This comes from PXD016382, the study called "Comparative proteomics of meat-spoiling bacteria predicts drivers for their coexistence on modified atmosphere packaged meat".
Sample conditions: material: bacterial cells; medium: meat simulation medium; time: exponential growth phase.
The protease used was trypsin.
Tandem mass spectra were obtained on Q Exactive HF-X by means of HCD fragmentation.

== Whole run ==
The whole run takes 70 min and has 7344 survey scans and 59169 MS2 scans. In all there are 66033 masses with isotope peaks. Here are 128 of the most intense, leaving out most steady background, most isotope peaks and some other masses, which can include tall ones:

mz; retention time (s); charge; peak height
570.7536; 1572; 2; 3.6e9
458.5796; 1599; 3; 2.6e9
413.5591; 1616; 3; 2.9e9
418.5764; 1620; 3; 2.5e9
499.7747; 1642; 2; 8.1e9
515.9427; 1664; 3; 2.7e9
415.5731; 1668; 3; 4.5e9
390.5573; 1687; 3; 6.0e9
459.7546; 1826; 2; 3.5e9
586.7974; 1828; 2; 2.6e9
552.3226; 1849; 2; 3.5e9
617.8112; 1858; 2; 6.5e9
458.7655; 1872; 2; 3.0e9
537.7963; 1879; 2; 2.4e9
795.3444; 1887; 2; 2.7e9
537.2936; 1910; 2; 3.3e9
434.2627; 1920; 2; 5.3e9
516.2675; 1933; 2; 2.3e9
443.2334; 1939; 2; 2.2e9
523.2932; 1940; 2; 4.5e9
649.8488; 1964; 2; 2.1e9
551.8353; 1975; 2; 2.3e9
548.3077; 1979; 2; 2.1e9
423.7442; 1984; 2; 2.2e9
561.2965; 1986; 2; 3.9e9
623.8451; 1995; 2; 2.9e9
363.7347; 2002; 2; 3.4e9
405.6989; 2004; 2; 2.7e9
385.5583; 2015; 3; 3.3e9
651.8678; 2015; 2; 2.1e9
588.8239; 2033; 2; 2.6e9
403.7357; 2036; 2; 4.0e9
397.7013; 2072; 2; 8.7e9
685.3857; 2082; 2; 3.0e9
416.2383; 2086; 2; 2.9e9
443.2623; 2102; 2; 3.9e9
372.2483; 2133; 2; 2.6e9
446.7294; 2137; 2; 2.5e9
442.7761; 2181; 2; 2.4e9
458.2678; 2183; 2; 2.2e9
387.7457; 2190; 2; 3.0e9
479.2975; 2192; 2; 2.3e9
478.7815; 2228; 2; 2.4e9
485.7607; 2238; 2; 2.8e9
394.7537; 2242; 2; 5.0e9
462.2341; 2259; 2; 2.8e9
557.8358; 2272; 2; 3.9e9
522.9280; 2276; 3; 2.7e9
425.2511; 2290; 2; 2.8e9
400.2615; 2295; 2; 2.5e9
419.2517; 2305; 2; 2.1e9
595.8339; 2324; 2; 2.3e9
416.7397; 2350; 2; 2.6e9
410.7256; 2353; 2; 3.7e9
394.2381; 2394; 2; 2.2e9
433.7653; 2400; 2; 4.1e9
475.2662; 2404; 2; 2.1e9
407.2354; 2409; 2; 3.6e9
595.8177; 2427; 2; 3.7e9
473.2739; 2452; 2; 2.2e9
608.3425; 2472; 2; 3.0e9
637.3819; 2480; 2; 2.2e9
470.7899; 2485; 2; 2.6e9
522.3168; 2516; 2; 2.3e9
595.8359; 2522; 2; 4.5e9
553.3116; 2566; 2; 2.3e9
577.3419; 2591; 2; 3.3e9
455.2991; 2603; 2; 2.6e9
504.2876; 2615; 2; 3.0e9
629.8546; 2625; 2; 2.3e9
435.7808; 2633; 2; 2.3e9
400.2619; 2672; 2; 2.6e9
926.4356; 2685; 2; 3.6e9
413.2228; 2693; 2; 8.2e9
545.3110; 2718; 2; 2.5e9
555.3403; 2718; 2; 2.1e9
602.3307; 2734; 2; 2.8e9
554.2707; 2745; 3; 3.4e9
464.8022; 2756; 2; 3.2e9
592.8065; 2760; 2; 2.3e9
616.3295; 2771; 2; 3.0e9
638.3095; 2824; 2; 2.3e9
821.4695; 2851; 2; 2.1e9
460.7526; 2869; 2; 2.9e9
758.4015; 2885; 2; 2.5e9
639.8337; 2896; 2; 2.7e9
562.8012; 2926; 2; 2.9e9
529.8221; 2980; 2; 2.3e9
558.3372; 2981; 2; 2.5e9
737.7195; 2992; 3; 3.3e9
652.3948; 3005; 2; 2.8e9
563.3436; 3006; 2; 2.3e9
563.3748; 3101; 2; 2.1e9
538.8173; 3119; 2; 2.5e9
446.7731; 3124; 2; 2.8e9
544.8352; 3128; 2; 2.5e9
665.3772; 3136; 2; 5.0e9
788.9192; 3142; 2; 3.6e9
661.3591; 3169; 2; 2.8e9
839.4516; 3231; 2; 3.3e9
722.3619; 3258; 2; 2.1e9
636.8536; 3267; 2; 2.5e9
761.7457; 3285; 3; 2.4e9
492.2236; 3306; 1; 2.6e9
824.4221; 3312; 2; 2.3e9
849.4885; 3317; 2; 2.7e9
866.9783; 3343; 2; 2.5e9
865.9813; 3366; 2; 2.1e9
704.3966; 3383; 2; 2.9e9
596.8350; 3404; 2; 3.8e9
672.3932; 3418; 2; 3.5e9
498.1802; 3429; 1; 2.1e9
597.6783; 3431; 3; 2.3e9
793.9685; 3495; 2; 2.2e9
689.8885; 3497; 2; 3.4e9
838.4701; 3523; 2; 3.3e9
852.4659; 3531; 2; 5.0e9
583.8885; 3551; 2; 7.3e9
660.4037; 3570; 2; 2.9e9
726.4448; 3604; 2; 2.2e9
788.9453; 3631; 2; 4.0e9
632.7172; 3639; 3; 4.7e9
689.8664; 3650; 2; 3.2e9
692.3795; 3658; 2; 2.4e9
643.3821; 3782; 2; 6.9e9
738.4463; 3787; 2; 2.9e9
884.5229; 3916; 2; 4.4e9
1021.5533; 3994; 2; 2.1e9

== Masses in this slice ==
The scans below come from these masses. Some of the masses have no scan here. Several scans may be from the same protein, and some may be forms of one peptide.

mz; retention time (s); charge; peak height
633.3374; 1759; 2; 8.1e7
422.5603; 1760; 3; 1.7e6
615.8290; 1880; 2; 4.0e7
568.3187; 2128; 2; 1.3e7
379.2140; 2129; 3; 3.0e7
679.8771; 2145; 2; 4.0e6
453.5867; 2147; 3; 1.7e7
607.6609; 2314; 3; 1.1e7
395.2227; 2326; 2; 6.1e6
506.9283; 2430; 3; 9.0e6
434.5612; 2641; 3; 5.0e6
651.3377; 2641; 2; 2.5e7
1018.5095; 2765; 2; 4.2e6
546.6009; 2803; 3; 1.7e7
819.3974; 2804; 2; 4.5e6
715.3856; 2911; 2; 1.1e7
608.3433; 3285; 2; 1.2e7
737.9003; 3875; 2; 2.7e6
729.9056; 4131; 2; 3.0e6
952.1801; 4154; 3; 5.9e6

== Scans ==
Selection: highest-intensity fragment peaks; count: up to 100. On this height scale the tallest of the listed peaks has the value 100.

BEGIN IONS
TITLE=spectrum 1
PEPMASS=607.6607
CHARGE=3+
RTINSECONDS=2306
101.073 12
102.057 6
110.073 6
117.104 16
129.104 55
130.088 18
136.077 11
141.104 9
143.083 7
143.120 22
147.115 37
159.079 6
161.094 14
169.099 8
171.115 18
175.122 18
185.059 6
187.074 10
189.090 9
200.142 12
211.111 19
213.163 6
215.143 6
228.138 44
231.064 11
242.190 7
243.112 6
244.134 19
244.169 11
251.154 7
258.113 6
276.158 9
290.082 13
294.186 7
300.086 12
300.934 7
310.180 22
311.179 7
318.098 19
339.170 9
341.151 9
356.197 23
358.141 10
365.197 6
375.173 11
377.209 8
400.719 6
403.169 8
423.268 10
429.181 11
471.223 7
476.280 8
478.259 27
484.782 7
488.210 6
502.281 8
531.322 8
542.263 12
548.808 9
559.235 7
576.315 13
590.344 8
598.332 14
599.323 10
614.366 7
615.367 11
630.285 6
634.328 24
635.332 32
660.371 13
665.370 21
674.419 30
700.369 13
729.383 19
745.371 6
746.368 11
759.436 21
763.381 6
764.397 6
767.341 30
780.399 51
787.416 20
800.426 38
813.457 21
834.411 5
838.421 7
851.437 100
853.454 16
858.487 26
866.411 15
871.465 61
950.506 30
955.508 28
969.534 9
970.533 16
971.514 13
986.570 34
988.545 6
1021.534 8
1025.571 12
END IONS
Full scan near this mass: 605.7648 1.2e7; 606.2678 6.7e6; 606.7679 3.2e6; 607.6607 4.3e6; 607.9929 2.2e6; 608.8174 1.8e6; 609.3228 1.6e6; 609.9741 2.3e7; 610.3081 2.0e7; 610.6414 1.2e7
Fragment assignments:
- y1, 147.115
- y2, 310.180
- y3, 423.268
- y5, 665.370
- y6, 780.399
- y7, 851.437
- y8, 950.506
- b2, 242.190
- b7, 729.383
- b7^2, 365.197
- b8, 800.426
- b8^2, 400.719
- b9, 871.465
- b10, 970.533
- y1-H2O, 129.104
- y1-NH3, 130.088
- y7-NH3, 834.411
- y14-NH3^2, 746.368
- b9-H2O, 853.454
- int ADA, 258.113
- int NQL, 356.197
- int DNQ, 358.141
- int ADNQ, 429.181
- int DNQL, 471.223
- immonium Q, 101.073
- immonium E, 102.057
- immonium Y, 136.077
ID: LKATEADAAVADNQLYK
Posterior probability: 99%
Protein: Chromosome partition protein Smc (smc, A0A1D2JXC4)
Another precursor seems to contribute: HIGENTDVPAGDINVGGR [z=3] - y1 175.122, b2 251.154, y5 502.281, y6 615.367, b7 767.341, y8 787.416, b8 866.411, y10 955.508

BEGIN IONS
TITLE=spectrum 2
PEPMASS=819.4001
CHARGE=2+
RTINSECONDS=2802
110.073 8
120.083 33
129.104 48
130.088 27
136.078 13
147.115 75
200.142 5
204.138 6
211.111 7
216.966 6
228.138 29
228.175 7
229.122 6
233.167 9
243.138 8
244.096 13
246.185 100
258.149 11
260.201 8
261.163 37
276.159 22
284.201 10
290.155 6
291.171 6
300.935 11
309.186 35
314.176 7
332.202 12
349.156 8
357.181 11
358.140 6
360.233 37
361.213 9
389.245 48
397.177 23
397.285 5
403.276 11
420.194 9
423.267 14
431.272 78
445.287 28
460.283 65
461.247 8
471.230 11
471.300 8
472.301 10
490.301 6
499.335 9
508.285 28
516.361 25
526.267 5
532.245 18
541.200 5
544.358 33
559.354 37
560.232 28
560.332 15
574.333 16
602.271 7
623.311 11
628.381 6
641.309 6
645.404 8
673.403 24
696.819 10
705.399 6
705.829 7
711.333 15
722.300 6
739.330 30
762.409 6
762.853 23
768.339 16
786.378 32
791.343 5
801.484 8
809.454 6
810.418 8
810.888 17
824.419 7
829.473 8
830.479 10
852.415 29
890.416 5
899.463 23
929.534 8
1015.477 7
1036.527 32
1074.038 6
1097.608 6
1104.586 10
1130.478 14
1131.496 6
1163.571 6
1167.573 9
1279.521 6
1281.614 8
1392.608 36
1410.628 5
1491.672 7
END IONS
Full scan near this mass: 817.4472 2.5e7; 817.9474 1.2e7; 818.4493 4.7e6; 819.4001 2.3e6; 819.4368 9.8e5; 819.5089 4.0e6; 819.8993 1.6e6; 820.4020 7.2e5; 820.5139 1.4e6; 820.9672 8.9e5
Fragment assignments:
- y1, 147.115
- y2, 246.185
- y3, 361.213
- y4, 508.285
- y5, 623.311
- y6, 786.378
- y7, 899.463
- y8, 1036.527
- y9, 1167.573
- y10, 1281.614
- y10^2, 641.309
- y11^2, 705.829
- y12^2, 762.853
- b2, 228.138
- b3, 357.181
- b4, 471.230
- b5, 602.271
- b6, 739.330
- b7, 852.415
- b8, 1015.477
- b11, 1392.608
- b12, 1491.672
- y1-H2O, 129.104
- y1-NH3, 130.088
- y2-H2O, 228.175
- y11-H2O^2, 696.819
- b2-NH3, 211.111
- b6-NH3, 722.300
- a2, 200.142
- a6, 711.333
- a7, 824.419
- prec-NH3^2, 810.888
- int NEN, 358.140
- int YDFD, 541.200
- immonium H, 110.073
- immonium F, 120.083
- immonium Y, 136.078
ID: INENMHIYDFDVK
Posterior probability: 99%
Protein: Chromosome partition protein Smc (smc, A0A1D2JXC4)

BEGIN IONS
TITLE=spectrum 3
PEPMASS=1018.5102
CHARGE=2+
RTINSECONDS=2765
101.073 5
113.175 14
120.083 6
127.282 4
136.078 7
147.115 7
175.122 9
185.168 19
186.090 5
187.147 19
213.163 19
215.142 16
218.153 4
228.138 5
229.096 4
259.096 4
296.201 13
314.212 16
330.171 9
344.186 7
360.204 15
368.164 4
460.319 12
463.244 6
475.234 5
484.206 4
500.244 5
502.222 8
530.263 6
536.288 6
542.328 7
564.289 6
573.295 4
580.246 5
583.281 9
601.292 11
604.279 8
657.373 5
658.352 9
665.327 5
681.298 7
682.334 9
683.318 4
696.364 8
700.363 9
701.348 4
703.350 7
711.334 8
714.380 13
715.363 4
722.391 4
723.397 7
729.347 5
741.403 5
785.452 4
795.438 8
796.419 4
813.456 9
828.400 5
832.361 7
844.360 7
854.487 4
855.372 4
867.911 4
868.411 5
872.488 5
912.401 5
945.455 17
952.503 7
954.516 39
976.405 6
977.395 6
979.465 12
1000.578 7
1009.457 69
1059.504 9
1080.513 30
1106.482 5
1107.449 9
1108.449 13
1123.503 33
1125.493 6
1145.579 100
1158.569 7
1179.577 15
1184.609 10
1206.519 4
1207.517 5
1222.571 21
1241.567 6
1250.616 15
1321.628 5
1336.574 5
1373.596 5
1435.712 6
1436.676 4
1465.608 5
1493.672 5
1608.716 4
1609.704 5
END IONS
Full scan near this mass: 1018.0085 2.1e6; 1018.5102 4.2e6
Fragment assignments:
- y1, 147.115
- y5, 463.244
- y6, 564.289
- y7, 711.334
- y9, 855.372
- y10, 912.401
- y11, 1009.457
- y12, 1123.503
- y13, 1222.571
- y14, 1321.628
- y15, 1436.676
- y16, 1493.672
- y17, 1608.716
- b2, 213.163
- b3, 314.212
- b5, 542.328
- b7, 714.380
- b8, 813.456
- y11-CH4SO, 945.455
- y12-CH4SO, 1059.504
- y12-NH3, 1106.482
- y13-CH4SO, 1158.569
- b3-H2O, 296.201
- b7-H2O, 696.364
- b8-H2O, 795.438
- a2, 185.168
- a8, 785.452
- int GGA, 186.090
- int TLD, 330.171
ID: IVTLDGDVVNPGGSM[Oxidation]TGGAMK at M+1
Posterior probability: 98%
Protein: Chromosome partition protein Smc (smc, A0A1D2JXC4)

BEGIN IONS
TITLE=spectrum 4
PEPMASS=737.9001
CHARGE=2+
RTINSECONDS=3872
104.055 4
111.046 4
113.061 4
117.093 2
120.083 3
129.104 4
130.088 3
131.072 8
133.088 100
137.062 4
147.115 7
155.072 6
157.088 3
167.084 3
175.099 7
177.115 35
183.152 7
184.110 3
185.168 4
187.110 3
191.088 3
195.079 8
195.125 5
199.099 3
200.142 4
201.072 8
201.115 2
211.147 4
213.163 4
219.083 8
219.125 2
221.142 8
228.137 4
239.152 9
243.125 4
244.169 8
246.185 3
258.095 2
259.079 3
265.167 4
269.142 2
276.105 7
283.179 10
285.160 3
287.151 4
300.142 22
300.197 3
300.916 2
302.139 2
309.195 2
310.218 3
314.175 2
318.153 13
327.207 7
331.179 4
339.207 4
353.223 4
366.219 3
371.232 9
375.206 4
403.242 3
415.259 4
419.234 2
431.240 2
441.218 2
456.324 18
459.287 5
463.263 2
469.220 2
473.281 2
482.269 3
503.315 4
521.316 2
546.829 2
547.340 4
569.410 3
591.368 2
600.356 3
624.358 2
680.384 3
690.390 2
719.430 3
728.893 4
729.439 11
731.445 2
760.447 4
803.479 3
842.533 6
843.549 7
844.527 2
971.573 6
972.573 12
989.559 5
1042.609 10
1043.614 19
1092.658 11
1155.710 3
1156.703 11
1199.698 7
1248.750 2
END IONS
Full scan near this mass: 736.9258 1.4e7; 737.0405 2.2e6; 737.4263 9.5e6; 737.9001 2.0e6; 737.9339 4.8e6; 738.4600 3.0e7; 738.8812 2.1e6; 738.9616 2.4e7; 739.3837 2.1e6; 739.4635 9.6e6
Fragment assignments:
- y1, 147.115
- y2, 244.169
- y6, 690.390
- y7, 803.479
- y8, 989.559
- y10, 1199.698
- y10^2, 600.356
- b2, 276.105
- y1-H2O, 129.104
- y1-NH3, 130.088
- b2-H2O, 258.095
- b2-NH3, 259.079
- b4-NH3, 469.220
- prec-H2O^2, 728.893
- immonium M, 104.055
- immonium F, 120.083
ID: QM[Oxidation]PIWIDAFLPK
Posterior probability: 90%
Protein: Putative RNA degradation protein putative phosphorylase or nucleotidyl transferase (BTBSAS_220002, A0A1D2KG50)
Another precursor seems to contribute: QVGVPYIVVFLNK [z=2] - b2 228.137, b3 285.160, y4 521.316, y9 1092.658, y11 1248.750

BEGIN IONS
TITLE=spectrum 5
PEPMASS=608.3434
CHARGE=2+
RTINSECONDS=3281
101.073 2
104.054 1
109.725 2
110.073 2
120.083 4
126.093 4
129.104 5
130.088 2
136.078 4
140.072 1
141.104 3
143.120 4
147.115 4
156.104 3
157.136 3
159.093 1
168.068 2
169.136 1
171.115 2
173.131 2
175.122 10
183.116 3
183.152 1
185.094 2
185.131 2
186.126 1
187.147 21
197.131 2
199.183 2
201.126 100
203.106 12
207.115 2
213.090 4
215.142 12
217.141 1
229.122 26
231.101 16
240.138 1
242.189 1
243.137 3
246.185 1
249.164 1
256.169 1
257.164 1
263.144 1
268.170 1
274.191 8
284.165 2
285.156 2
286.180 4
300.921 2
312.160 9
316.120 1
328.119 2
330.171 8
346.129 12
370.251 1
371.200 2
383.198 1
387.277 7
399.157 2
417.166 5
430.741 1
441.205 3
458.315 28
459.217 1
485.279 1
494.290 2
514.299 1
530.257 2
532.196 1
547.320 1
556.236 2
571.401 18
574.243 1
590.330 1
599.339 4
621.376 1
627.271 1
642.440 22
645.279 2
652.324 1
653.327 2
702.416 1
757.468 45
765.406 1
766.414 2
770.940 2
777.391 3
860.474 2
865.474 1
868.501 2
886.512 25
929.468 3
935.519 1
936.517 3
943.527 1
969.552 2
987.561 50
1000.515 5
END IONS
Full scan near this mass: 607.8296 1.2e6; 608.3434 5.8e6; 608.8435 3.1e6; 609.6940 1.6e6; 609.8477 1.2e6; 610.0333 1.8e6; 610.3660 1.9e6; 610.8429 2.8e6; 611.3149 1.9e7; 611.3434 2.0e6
Fragment assignments:
- y1, 175.122
- y2, 274.191
- y3, 387.277
- y4, 458.315
- y5, 571.401
- y6, 642.440
- y7, 757.468
- y8, 886.512
- y9, 987.561
- y9^2, 494.290
- b2, 229.122
- b3, 330.171
- b4, 459.217
- b5, 574.243
- b6, 645.279
- y2-NH3, 257.164
- y3-NH3, 370.251
- y8-H2O, 868.501
- y9-H2O, 969.552
- y9-H2O^2, 485.279
- b3-H2O, 312.160
- b4-H2O, 441.205
- b5-H2O, 556.236
- b6-H2O, 627.271
- a2, 201.126
- prec-H2O^2, 599.339
- int AI-CO, 157.136
- int AI, 185.131
- int IT-CO, 187.147
- int IT-H2O, 197.131
- int TE-CO, 203.106
- int TE-H2O, 213.090
- int IT, 215.142
- int TE, 231.101
- int AIA, 256.169
- int EDA, 316.120
- int TED-H2O, 328.119
- int TED, 346.129
- int DAIA, 371.200
- int TEDA, 417.166
ID: DITEDAIAIVR
Posterior probability: 99%
Protein: Putative hydrolase (BTBSAS_80102, A0A2X0SE46)

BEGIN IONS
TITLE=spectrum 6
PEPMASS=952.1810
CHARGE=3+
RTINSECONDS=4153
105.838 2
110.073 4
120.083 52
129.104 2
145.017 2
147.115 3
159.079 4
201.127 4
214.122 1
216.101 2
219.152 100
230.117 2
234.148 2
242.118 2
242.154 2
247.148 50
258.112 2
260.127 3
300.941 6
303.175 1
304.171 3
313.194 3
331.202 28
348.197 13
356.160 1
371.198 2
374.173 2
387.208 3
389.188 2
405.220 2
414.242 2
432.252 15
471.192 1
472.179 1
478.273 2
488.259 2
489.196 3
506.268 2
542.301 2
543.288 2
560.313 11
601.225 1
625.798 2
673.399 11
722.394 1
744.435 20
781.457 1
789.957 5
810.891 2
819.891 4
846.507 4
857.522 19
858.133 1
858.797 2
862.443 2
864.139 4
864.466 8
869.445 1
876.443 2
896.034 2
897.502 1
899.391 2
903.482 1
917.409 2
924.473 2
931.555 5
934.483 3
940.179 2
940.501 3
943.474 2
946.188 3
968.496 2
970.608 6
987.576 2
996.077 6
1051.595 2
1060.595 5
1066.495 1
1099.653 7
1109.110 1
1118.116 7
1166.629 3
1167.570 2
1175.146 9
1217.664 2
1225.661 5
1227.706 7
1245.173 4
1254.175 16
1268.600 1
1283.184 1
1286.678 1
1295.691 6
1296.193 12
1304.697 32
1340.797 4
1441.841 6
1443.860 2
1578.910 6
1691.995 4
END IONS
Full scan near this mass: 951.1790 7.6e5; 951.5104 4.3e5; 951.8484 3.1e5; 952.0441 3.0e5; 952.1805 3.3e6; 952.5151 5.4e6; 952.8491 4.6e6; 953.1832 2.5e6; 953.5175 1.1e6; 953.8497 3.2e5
Fragment assignments:
- y1, 147.115
- y2, 234.148
- y3, 331.202
- y4, 432.252
- y5, 560.313
- y6, 673.399
- y7, 744.435
- y8, 857.522
- y9, 970.608
- y10, 1099.653
- y11, 1227.706
- y12, 1340.797
- y13, 1441.841
- y14, 1578.910
- y14^2, 789.957
- y15, 1691.995
- y15^2, 846.507
- y16^2, 896.034
- y17^2, 931.555
- y18^2, 996.077
- y19^2, 1060.595
- y20^2, 1118.116
- y21^2, 1175.146
- y22^2, 1225.661
- y23^2, 1254.175
- y24^2, 1304.697
- b2, 247.148
- b3, 348.197
- b4, 405.220
- b5, 506.268
- y1-H2O, 129.104
- y3-H2O, 313.194
- y4-H2O, 414.242
- y5-H2O, 542.301
- y5-NH3, 543.288
- y19-H2O^2, 1051.595
- y20-H2O^2, 1109.110
- y21-NH3^2, 1166.629
- y23-H2O^2, 1245.173
- y24-H2O^2, 1295.691
- y24-NH3^2, 1296.193
- b4-H2O, 387.208
- b5-H2O, 488.259
- b16-H2O^2, 869.445
- a2, 219.152
- a5, 478.273
- int TG, 159.079
- int VT, 201.127
- int TN, 216.101
- int QT, 230.117
- int TGT-H2O, 242.118
- int IQ, 242.154
- int QE, 258.112
- int TGT, 260.127
- int IQE, 371.198
- int TGTN, 374.173
- immonium H, 110.073
- immonium F, 120.083
ID: FVTGTNDEEAVLHTIQEILALQTPSK
Posterior probability: 99%
Protein: Putative hydrolase (BTBSAS_80102, A0A2X0SE46)

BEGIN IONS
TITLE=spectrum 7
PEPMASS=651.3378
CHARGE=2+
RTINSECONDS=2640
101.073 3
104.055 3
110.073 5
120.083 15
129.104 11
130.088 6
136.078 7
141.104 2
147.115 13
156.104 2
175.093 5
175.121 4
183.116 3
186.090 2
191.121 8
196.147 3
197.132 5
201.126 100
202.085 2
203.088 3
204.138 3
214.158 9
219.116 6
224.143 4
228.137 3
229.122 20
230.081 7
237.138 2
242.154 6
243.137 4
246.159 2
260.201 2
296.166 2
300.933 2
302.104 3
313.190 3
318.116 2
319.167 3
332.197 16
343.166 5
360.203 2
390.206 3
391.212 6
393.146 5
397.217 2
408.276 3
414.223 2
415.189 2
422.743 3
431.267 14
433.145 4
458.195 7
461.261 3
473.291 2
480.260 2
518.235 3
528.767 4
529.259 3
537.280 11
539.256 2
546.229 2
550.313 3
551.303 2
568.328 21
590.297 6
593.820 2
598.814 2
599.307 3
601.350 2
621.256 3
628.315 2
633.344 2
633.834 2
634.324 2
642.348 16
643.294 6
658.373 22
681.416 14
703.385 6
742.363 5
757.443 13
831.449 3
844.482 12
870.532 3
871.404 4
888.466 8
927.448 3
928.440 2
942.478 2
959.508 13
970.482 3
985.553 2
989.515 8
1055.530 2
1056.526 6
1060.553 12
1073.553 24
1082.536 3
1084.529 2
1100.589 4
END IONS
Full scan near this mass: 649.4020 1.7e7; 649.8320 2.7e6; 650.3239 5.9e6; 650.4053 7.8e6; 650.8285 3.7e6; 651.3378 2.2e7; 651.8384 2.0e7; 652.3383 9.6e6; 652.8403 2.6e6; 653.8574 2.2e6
Fragment assignments:
- y1, 147.115
- y3, 332.197
- y4, 431.267
- y5, 568.328
- y6, 681.416
- y7, 844.482
- y7^2, 422.743
- y8, 959.508
- y8^2, 480.260
- y9, 1073.553
- y9^2, 537.280
- y10^2, 593.820
- b2, 229.122
- b3, 343.166
- b4, 458.195
- b5, 621.256
- b7, 871.404
- b8, 970.482
- y1-H2O, 129.104
- y1-NH3, 130.088
- y5-NH3, 551.303
- y8-NH3, 942.478
- y9-NH3, 1056.526
- y9-NH3^2, 528.767
- a2, 201.126
- int GQ, 186.090
- int ND-CO, 202.085
- int IN, 228.137
- int ND, 230.081
- int HV, 237.138
- int NDY, 393.146
- immonium Q, 101.073
- immonium H, 110.073
- immonium Y, 136.078
ID: DINDYLHVGQK
Posterior probability: 99%
Protein: Putative RNA degradation protein putative phosphorylase or nucleotidyl transferase (BTBSAS_220002, A0A1D2KG50)

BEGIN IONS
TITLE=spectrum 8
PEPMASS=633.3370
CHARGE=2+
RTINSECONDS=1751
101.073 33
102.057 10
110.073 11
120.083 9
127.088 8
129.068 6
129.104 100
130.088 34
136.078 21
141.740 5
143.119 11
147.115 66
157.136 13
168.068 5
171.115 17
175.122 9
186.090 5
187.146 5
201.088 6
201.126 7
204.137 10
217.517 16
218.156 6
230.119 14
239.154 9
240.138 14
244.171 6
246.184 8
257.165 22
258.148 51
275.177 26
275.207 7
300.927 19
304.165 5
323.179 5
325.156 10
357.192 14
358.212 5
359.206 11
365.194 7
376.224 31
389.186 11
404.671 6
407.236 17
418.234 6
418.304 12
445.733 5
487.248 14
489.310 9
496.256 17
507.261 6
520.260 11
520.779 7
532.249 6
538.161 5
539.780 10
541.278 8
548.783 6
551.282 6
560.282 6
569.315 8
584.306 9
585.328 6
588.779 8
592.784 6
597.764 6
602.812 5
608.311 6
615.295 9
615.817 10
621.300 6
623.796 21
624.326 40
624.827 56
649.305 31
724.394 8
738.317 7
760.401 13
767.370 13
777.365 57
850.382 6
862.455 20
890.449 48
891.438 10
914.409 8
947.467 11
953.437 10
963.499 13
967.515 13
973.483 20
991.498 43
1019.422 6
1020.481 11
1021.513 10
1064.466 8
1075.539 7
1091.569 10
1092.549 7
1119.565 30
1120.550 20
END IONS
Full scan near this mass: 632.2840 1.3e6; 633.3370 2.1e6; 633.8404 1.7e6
Fragment assignments:
- y1, 147.115
- y2, 275.177
- y3, 376.224
- y4, 489.310
- b3, 357.192
- b4, 520.260
- b5, 649.305
- b5^2, 325.156
- b6, 777.365
- b6^2, 389.186
- b7, 890.449
- b8, 991.498
- b8^2, 496.256
- b9, 1119.565
- b9^2, 560.282
- y1-H2O, 129.104
- y1-NH3, 130.088
- y2-H2O, 257.165
- y2-NH3, 258.148
- y3-H2O, 358.212
- y6-NH3^2, 365.194
- b8-H2O, 973.483
- b8-H2O^2, 487.248
- b9-H2O^2, 551.282
- a7, 862.455
- a8, 963.499
- a9, 1091.569
- prec-H2O^2, 624.326
- prec-NH3^2, 624.827
- int AE, 201.088
- int TQ, 230.119
- immonium Q, 101.073
- immonium E, 102.057
- immonium Y, 136.078
ID: RAEYEQLTQK
Posterior probability: 99%
Protein: Chromosome partition protein Smc (smc, A0A1D2JXC4)

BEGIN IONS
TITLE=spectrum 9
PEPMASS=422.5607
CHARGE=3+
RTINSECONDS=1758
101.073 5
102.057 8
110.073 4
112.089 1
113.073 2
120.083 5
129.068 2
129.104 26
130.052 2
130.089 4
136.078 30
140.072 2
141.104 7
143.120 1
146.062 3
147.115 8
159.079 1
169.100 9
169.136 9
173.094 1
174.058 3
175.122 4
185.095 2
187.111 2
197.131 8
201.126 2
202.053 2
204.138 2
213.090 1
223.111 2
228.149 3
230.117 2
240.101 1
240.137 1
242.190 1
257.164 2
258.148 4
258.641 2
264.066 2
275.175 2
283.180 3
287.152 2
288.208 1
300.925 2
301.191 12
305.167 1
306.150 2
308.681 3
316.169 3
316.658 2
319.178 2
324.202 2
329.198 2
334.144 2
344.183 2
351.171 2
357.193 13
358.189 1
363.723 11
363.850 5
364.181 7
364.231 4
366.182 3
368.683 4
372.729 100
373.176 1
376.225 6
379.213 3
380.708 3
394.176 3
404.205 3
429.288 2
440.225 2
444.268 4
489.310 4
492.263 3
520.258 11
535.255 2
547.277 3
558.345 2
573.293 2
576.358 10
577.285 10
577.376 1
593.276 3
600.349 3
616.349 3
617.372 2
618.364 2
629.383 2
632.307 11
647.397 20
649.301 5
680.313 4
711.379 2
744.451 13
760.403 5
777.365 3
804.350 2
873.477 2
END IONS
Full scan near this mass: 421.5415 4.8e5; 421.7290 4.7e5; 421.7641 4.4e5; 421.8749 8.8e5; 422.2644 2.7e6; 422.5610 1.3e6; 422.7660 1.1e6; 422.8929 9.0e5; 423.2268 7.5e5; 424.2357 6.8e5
Same neutral mass as scan 8, in a different charge state and at about the same time. Shared peaks include that scan's b3, b4, b5, b6, y1, y2, y3 and y4.
Fragment assignments:
- y1, 147.115
- y2, 275.175
- y3, 376.225
- y4, 489.310
- y5, 617.372
- b2, 228.149
- b3, 357.193
- b4, 520.258
- b5, 649.301
- b6, 777.365
- y1-H2O, 129.104
- y1-NH3, 130.089
- y2-H2O, 257.164
- y2-NH3, 258.148
- y5-NH3, 600.349
- a3, 329.198
- a4, 492.263
- immonium Q, 101.073
- immonium E, 102.057
- immonium R-NH3, 112.089
- immonium Y, 136.078
ID: RAEYEQLTQK
Posterior probability: 99%
Protein: Chromosome partition protein Smc (smc, A0A1D2JXC4)
Another precursor seems to contribute: VPAFKPGK [z=2] - b2 197.131, y2 204.138, y3 301.191, y4 429.288, y5 576.358, y6 647.397, y7 744.451

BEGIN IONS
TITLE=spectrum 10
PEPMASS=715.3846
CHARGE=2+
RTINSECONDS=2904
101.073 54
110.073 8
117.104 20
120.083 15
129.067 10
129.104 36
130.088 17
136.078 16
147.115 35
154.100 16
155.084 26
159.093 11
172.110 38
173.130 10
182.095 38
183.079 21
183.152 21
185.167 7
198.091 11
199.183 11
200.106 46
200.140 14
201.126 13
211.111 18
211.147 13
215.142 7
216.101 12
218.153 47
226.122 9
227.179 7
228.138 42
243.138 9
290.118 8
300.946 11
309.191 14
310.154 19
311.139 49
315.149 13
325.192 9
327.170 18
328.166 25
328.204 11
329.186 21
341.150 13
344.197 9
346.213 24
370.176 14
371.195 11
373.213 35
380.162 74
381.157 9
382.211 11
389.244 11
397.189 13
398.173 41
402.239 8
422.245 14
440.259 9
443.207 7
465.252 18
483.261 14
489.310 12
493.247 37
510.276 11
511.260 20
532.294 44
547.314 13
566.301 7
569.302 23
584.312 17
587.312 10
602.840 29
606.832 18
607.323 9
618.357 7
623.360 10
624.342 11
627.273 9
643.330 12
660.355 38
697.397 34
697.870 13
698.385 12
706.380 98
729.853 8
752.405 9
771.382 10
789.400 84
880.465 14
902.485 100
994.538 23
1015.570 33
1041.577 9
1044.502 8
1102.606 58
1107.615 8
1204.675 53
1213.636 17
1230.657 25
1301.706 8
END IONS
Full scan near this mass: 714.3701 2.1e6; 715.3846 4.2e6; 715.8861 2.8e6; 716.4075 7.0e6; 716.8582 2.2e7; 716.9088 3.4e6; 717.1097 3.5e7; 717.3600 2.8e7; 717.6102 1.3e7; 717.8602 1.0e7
Fragment assignments:
- y1, 147.115
- y2, 218.153
- y3, 346.213
- y4, 532.294
- y5, 660.355
- y6, 789.400
- y7, 902.485
- y8, 1015.570
- y9, 1102.606
- y10, 1230.657
- y11, 1301.706
- b2, 200.106
- b3, 328.166
- y1-H2O, 129.104
- y1-NH3, 130.088
- y2-H2O, 200.140
- y2-NH3, 201.126
- y3-H2O, 328.204
- y3-NH3, 329.186
- y5-NH3, 643.330
- y6-H2O, 771.382
- y10-NH3, 1213.636
- y10-H2O^2, 606.832
- y10-NH3^2, 607.323
- b2-H2O, 182.095
- b2-NH3, 183.079
- b3-H2O, 310.154
- b3-NH3, 311.139
- b4-H2O, 397.189
- b4-NH3, 398.173
- b5-H2O, 510.276
- b5-NH3, 511.260
- b6-H2O, 623.360
- b6-NH3, 624.342
- b7-H2O, 752.405
- b8-H2O, 880.465
- a1, 101.073
- a2, 172.110
- prec-H2O^2, 706.380
- int QS-H2O, 198.091
- int LL-CO, 199.183
- int LE-CO, 215.142
- int QS, 216.101
- int LL, 227.179
- int LE, 243.138
- int QW, 315.149
- int LEQ, 371.195
- int QWQ, 443.207
- immonium W, 159.093
ID: QAQSLLEQWQAK
Posterior probability: 99%
Protein: Chromosome partition protein Smc (smc, A0A1D2JXC4)

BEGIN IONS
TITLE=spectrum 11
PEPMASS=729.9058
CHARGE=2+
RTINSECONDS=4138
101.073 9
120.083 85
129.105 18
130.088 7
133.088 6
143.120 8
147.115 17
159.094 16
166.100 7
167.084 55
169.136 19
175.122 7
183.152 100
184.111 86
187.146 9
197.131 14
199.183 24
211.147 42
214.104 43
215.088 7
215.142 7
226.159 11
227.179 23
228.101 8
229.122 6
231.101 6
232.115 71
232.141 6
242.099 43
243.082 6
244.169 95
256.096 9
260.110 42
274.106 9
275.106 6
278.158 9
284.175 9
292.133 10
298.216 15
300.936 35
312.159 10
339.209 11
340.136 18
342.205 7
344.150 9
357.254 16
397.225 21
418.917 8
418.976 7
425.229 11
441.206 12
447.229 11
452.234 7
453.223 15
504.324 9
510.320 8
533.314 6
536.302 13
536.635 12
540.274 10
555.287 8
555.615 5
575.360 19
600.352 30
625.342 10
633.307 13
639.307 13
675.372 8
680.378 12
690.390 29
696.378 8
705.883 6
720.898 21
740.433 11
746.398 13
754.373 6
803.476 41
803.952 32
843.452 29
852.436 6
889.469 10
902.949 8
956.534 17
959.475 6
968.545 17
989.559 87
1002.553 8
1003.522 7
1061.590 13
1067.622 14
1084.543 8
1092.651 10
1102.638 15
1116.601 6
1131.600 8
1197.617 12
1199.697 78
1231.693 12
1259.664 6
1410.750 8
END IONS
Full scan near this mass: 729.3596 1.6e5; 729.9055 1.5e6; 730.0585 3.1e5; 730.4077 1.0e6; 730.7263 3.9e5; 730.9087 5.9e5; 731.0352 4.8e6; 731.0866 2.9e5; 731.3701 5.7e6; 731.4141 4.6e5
Compared with scan 4, this peptide measures about 15.99 Da lighter. The peaks in common include that scan's y1, y2, y6, y7, y8, y10 and y10^2. Shifted by that mass: that scan's b2 to 260.110.
Fragment assignments:
- y1, 147.115
- y2, 244.169
- y3, 357.254
- y4, 504.324
- y5, 575.360
- y6, 690.390
- y7, 803.476
- y8, 989.559
- y9, 1102.638
- y10, 1199.697
- y10^2, 600.352
- b2, 260.110
- y1-H2O, 129.105
- y1-NH3, 130.088
- y2-H2O, 226.159
- b2-H2O, 242.099
- b2-NH3, 243.082
- b3-NH3, 340.136
- b4-H2O, 452.234
- b4-NH3, 453.223
- b5-NH3, 639.307
- b9-H2O, 1084.543
- b10-H2O, 1197.617
- a1, 101.073
- a2, 232.115
- prec-H2O^2, 720.898
- int PI-CO, 183.152
- int PI, 211.147
- int ID, 229.122
- int IDAF, 447.229
- int PIWID, 625.342
- int PIWIDA, 696.378
- immonium F, 120.083
- immonium W, 159.094
ID: QMPIWIDAFLPK
Posterior probability: 99%
Protein: Putative RNA degradation protein putative phosphorylase or nucleotidyl transferase (BTBSAS_220002, A0A1D2KG50)

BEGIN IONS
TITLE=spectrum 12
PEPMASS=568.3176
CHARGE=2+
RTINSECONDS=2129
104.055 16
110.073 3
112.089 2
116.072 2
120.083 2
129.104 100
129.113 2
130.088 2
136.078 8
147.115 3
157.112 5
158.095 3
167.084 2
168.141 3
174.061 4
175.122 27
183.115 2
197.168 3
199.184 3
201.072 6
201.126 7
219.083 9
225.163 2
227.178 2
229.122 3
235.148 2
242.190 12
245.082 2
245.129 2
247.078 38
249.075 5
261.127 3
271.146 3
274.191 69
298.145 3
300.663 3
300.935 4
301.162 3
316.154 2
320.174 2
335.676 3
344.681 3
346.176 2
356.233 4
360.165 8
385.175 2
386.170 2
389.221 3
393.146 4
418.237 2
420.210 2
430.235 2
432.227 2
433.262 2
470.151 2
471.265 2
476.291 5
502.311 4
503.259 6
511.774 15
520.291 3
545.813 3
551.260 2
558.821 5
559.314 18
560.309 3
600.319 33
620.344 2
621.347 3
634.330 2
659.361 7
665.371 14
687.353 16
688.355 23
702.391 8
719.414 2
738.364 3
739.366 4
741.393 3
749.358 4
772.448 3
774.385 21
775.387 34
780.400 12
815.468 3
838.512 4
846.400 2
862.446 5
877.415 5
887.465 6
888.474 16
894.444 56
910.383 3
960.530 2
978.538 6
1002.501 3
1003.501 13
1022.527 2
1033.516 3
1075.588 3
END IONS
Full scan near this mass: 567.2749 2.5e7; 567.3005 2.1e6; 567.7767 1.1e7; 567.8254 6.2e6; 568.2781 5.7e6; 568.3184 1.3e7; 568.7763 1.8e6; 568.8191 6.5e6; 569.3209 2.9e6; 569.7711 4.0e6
Fragment assignments:
- y1, 175.122
- y2, 274.191
- y3, 389.221
- y4, 502.311
- y5, 665.371
- y6, 780.400
- y7, 894.444
- y8^2, 511.774
- b2, 242.190
- b3, 356.233
- b4, 471.265
- b5, 634.330
- b7, 862.446
- y1-H2O, 157.112
- y1-NH3, 158.095
- y7-NH3, 877.415
- y8-NH3^2, 503.259
- b2-NH3, 225.163
- prec-H2O^2, 559.314
- int NDY, 393.146
- immonium R-NH3, 112.089
- immonium Y, 136.078
ID: LKNDYIDVR
Posterior probability: 99%
Protein: Chromosome partition protein Smc (smc, A0A1D2JXC4)
Another precursor seems to contribute: MDLSSPAAADR [z=2] - b2 247.078, b3 360.165, y4 432.227, y6 600.319, y7 687.353, y8 774.385, y9 887.465, y10 1002.501

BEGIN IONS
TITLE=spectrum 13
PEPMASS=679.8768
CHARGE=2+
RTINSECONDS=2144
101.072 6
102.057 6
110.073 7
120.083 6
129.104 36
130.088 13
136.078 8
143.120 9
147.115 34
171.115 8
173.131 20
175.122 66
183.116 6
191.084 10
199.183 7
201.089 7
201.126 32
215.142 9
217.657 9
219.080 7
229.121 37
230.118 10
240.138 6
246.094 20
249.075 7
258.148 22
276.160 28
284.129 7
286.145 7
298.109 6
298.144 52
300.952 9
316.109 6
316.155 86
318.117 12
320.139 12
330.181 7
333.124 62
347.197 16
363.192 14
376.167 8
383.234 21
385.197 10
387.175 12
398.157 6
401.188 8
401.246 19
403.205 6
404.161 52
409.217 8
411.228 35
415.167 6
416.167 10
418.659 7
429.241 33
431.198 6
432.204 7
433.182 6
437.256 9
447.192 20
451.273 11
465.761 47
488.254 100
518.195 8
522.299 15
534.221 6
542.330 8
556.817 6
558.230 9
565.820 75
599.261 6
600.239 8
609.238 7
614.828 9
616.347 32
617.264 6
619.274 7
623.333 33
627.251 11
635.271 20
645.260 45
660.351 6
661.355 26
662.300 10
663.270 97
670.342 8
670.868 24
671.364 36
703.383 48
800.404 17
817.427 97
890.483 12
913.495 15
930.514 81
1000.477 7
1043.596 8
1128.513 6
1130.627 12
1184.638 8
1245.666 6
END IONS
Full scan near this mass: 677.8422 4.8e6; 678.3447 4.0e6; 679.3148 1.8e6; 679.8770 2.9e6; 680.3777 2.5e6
Fragment assignments:
- y1, 175.122
- y4, 488.254
- y5, 616.347
- y6, 703.383
- y7, 817.427
- y7^2, 409.217
- y8, 930.514
- y8^2, 465.761
- y9, 1043.596
- y9^2, 522.299
- y10, 1130.627
- y10^2, 565.820
- y11, 1245.666
- y11^2, 623.333
- b2, 229.121
- b3, 316.155
- b4, 429.241
- b5, 542.330
- b11, 1184.638
- y7-NH3, 800.404
- y8-NH3, 913.495
- y10-H2O^2, 556.817
- b3-H2O, 298.144
- b4-H2O, 411.228
- a2, 201.126
- a4, 401.246
- prec-H2O^2, 670.868
- prec-NH3^2, 671.364
- int NSK, 330.181
ID: IDSILNSKPTDR
Posterior probability: 99%
Protein: Chromosome partition protein Smc (smc, A0A1D2JXC4)

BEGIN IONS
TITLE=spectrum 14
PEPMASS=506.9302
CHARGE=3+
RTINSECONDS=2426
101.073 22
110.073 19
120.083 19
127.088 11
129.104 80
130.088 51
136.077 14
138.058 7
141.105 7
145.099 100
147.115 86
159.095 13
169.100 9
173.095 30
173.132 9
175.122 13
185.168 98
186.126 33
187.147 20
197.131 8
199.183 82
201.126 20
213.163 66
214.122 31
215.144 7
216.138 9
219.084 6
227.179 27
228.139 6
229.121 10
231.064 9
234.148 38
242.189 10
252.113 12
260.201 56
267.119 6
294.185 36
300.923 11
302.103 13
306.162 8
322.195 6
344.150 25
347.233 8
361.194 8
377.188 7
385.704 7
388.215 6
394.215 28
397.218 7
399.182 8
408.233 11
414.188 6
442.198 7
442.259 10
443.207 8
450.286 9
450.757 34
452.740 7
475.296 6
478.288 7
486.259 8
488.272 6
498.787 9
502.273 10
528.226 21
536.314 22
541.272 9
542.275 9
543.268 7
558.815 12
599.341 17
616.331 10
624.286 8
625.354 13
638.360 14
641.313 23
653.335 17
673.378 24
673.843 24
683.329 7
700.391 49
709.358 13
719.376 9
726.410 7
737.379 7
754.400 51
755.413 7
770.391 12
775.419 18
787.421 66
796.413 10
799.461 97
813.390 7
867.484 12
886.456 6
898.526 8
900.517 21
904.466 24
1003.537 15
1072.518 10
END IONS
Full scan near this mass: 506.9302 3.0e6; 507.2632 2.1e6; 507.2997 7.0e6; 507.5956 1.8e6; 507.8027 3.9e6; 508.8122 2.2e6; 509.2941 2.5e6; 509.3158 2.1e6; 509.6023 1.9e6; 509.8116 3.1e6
Fragment assignments:
- y1, 147.115
- y2, 234.148
- y3, 347.233
- y4, 475.296
- y5, 638.360
- y6, 775.419
- y6^2, 388.215
- y7, 904.466
- y7^2, 452.740
- y8, 1003.537
- y8^2, 502.273
- y9^2, 558.815
- y10^2, 616.331
- y11^2, 673.843
- y12^2, 709.358
- b2, 173.095
- y1-H2O, 129.104
- y1-NH3, 130.088
- y2-H2O, 216.138
- y7-H2O, 886.456
- a2, 145.099
- int ADD, 302.103
- int DDL, 344.150
- immonium Q, 101.073
- immonium H, 110.073
- immonium Y, 136.077
ID: TADDLVEHYQLSK
Posterior probability: 90%
Protein: Putative HTH-type transcriptional regulator, MarR family (BTBSAS_50124, A0A2X0Q366)
Another precursor seems to contribute: LLNHFEIK [z=2] - b2 227.179, y2 260.201, b4 478.288, y4 536.314, b5 625.354, y5 673.378, b6 754.400, y6 787.421, b7 867.484

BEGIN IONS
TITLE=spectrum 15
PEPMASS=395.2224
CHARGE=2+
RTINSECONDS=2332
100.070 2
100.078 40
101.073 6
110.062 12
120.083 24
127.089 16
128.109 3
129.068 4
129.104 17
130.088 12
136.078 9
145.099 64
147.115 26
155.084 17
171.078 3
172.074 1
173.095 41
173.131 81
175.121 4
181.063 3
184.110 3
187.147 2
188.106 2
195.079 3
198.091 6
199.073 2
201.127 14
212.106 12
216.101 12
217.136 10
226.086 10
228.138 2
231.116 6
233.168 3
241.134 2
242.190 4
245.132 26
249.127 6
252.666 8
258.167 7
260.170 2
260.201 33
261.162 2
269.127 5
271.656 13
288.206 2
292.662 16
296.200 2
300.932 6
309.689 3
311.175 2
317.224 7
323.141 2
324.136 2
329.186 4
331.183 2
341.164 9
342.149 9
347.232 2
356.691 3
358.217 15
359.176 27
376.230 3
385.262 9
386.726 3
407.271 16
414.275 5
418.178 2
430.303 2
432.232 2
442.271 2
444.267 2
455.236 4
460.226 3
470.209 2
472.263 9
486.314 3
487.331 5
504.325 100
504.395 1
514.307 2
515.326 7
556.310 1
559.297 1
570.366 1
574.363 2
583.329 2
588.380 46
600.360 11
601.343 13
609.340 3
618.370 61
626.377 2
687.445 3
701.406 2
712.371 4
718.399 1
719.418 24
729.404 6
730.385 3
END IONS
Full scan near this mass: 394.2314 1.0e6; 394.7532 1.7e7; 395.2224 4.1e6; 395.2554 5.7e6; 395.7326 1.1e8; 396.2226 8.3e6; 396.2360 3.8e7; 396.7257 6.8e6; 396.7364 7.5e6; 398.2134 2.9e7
Fragment assignments:
- y1, 175.121
- y2, 288.206
- y3, 385.262
- y4, 514.307
- y6, 718.399
- b2, 129.068
- a2, 101.073
- immonium F, 120.083
ID: AGFEPLR
Posterior probability: 90%
Protein: Putative RNA degradation protein putative phosphorylase or nucleotidyl transferase (BTBSAS_220002, A0A1D2KG50)
Another precursor seems to contribute: TVTGLGLK [z=2] - y1 147.115, b2 201.127, y2 260.201, y3 317.224, y5 487.331, y6 588.380, y7 687.445

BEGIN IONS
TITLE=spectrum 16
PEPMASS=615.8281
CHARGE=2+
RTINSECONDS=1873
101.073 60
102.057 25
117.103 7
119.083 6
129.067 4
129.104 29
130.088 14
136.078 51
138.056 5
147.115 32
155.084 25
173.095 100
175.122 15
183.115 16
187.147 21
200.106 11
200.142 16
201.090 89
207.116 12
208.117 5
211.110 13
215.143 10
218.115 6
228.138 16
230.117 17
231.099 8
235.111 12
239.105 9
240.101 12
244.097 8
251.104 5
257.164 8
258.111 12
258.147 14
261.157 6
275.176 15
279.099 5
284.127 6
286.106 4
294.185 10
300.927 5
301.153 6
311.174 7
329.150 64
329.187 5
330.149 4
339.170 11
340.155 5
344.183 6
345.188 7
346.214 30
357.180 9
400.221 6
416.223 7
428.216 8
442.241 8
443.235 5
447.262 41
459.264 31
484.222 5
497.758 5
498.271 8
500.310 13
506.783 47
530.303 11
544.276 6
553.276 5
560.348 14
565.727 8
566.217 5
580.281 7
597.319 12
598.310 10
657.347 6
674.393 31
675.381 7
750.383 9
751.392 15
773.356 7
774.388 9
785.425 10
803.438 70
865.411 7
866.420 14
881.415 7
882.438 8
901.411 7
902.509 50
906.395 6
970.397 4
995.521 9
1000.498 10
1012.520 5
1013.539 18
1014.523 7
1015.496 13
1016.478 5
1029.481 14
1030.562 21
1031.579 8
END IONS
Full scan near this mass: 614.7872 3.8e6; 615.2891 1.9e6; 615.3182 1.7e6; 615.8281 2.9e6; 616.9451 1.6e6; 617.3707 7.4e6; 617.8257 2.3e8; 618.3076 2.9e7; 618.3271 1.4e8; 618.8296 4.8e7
Fragment assignments:
- y1, 147.115
- y2, 275.176
- y3, 346.214
- y4, 447.262
- y5, 560.348
- y6, 674.393
- y7, 803.438
- y8, 902.509
- y9, 1030.562
- b2, 201.090
- b3, 329.150
- b4, 428.216
- y1-H2O, 129.104
- y1-NH3, 130.088
- y2-H2O, 257.164
- y2-NH3, 258.147
- y3-NH3, 329.187
- y7-H2O, 785.425
- y9-NH3, 1013.539
- y9-H2O^2, 506.783
- a2, 173.095
- a3, 301.153
- int LT-CO, 187.147
- int AQ, 200.106
- int QV-CO, 200.142
- int LT, 215.143
- int QV, 228.138
- int EQ-CO, 230.117
- int EQ-H2O, 240.101
- int EN, 244.097
- int EQ, 258.111
- int EQV-H2O, 339.170
- int EQV, 357.180
- immonium Q, 101.073
- immonium E, 102.057
ID: AEQVENLTAQK
Posterior probability: 99%
Protein: Chromosome partition protein Smc (smc, A0A1D2JXC4)
Another precursor seems to contribute: AEYDGYAPTNK [z=2] - y2 261.157, y4 459.264, y5 530.303, y7 750.383, y8 865.411

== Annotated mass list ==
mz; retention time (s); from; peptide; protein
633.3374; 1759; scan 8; RAEYEQLTQK; smc
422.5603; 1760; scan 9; RAEYEQLTQK; smc
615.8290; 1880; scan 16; AEQVENLTAQK; smc
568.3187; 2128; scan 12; LKNDYIDVR; smc
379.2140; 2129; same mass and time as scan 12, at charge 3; LKNDYIDVR; smc
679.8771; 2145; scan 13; IDSILNSKPTDR; smc
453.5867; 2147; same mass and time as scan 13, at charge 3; IDSILNSKPTDR; smc
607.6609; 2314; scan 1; LKATEADAAVADNQLYK; smc
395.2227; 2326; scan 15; AGFEPLR; Putative RNA degradation protein putative phosphorylase or nucleotidyl transferase (A0A1D2KG50)
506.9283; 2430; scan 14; TADDLVEHYQLSK; Putative HTH-type transcriptional regulator, MarR family (A0A2X0Q366)
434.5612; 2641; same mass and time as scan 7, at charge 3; DINDYLHVGQK; Putative RNA degradation protein putative phosphorylase or nucleotidyl transferase (A0A1D2KG50)
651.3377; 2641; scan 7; DINDYLHVGQK; Putative RNA degradation protein putative phosphorylase or nucleotidyl transferase (A0A1D2KG50)
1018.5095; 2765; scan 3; IVTLDGDVVNPGGSM[Oxidation]TGGAMK at M+1; smc
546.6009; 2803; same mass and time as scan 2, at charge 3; INENMHIYDFDVK; smc
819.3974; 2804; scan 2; INENMHIYDFDVK; smc
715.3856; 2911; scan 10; QAQSLLEQWQAK; smc
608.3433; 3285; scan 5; DITEDAIAIVR; Putative hydrolase (A0A2X0SE46)
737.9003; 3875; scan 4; QM[Oxidation]PIWIDAFLPK; Putative RNA degradation protein putative phosphorylase or nucleotidyl transferase (A0A1D2KG50)
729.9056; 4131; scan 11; QMPIWIDAFLPK; Putative RNA degradation protein putative phosphorylase or nucleotidyl transferase (A0A1D2KG50)
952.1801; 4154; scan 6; FVTGTNDEEAVLHTIQEILALQTPSK; Putative hydrolase (A0A2X0SE46)

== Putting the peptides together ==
- Scans 1, 2, 3, 8, 9, 10, 12, 13 and 16: 8 peptides of Chromosome partition protein Smc (smc, A0A1D2JXC4). These scans cover residues 146-157, 261-272, 381-389, 452-478, 646-666, 745-757 and 806-816 of its 1187 residues.
- Scans 4, 7, 11 and 15: 3 peptides of Putative RNA degradation protein putative phosphorylase or nucleotidyl transferase (BTBSAS_220002, A0A1D2KG50). These scans cover residues 46-56, 89-95 and 97-108 of its 113 residues.
- Scans 5 and 6: 2 peptides of Putative hydrolase (BTBSAS_80102, A0A2X0SE46). These scans cover residues 117-127 and 244-269 of its 269 residues.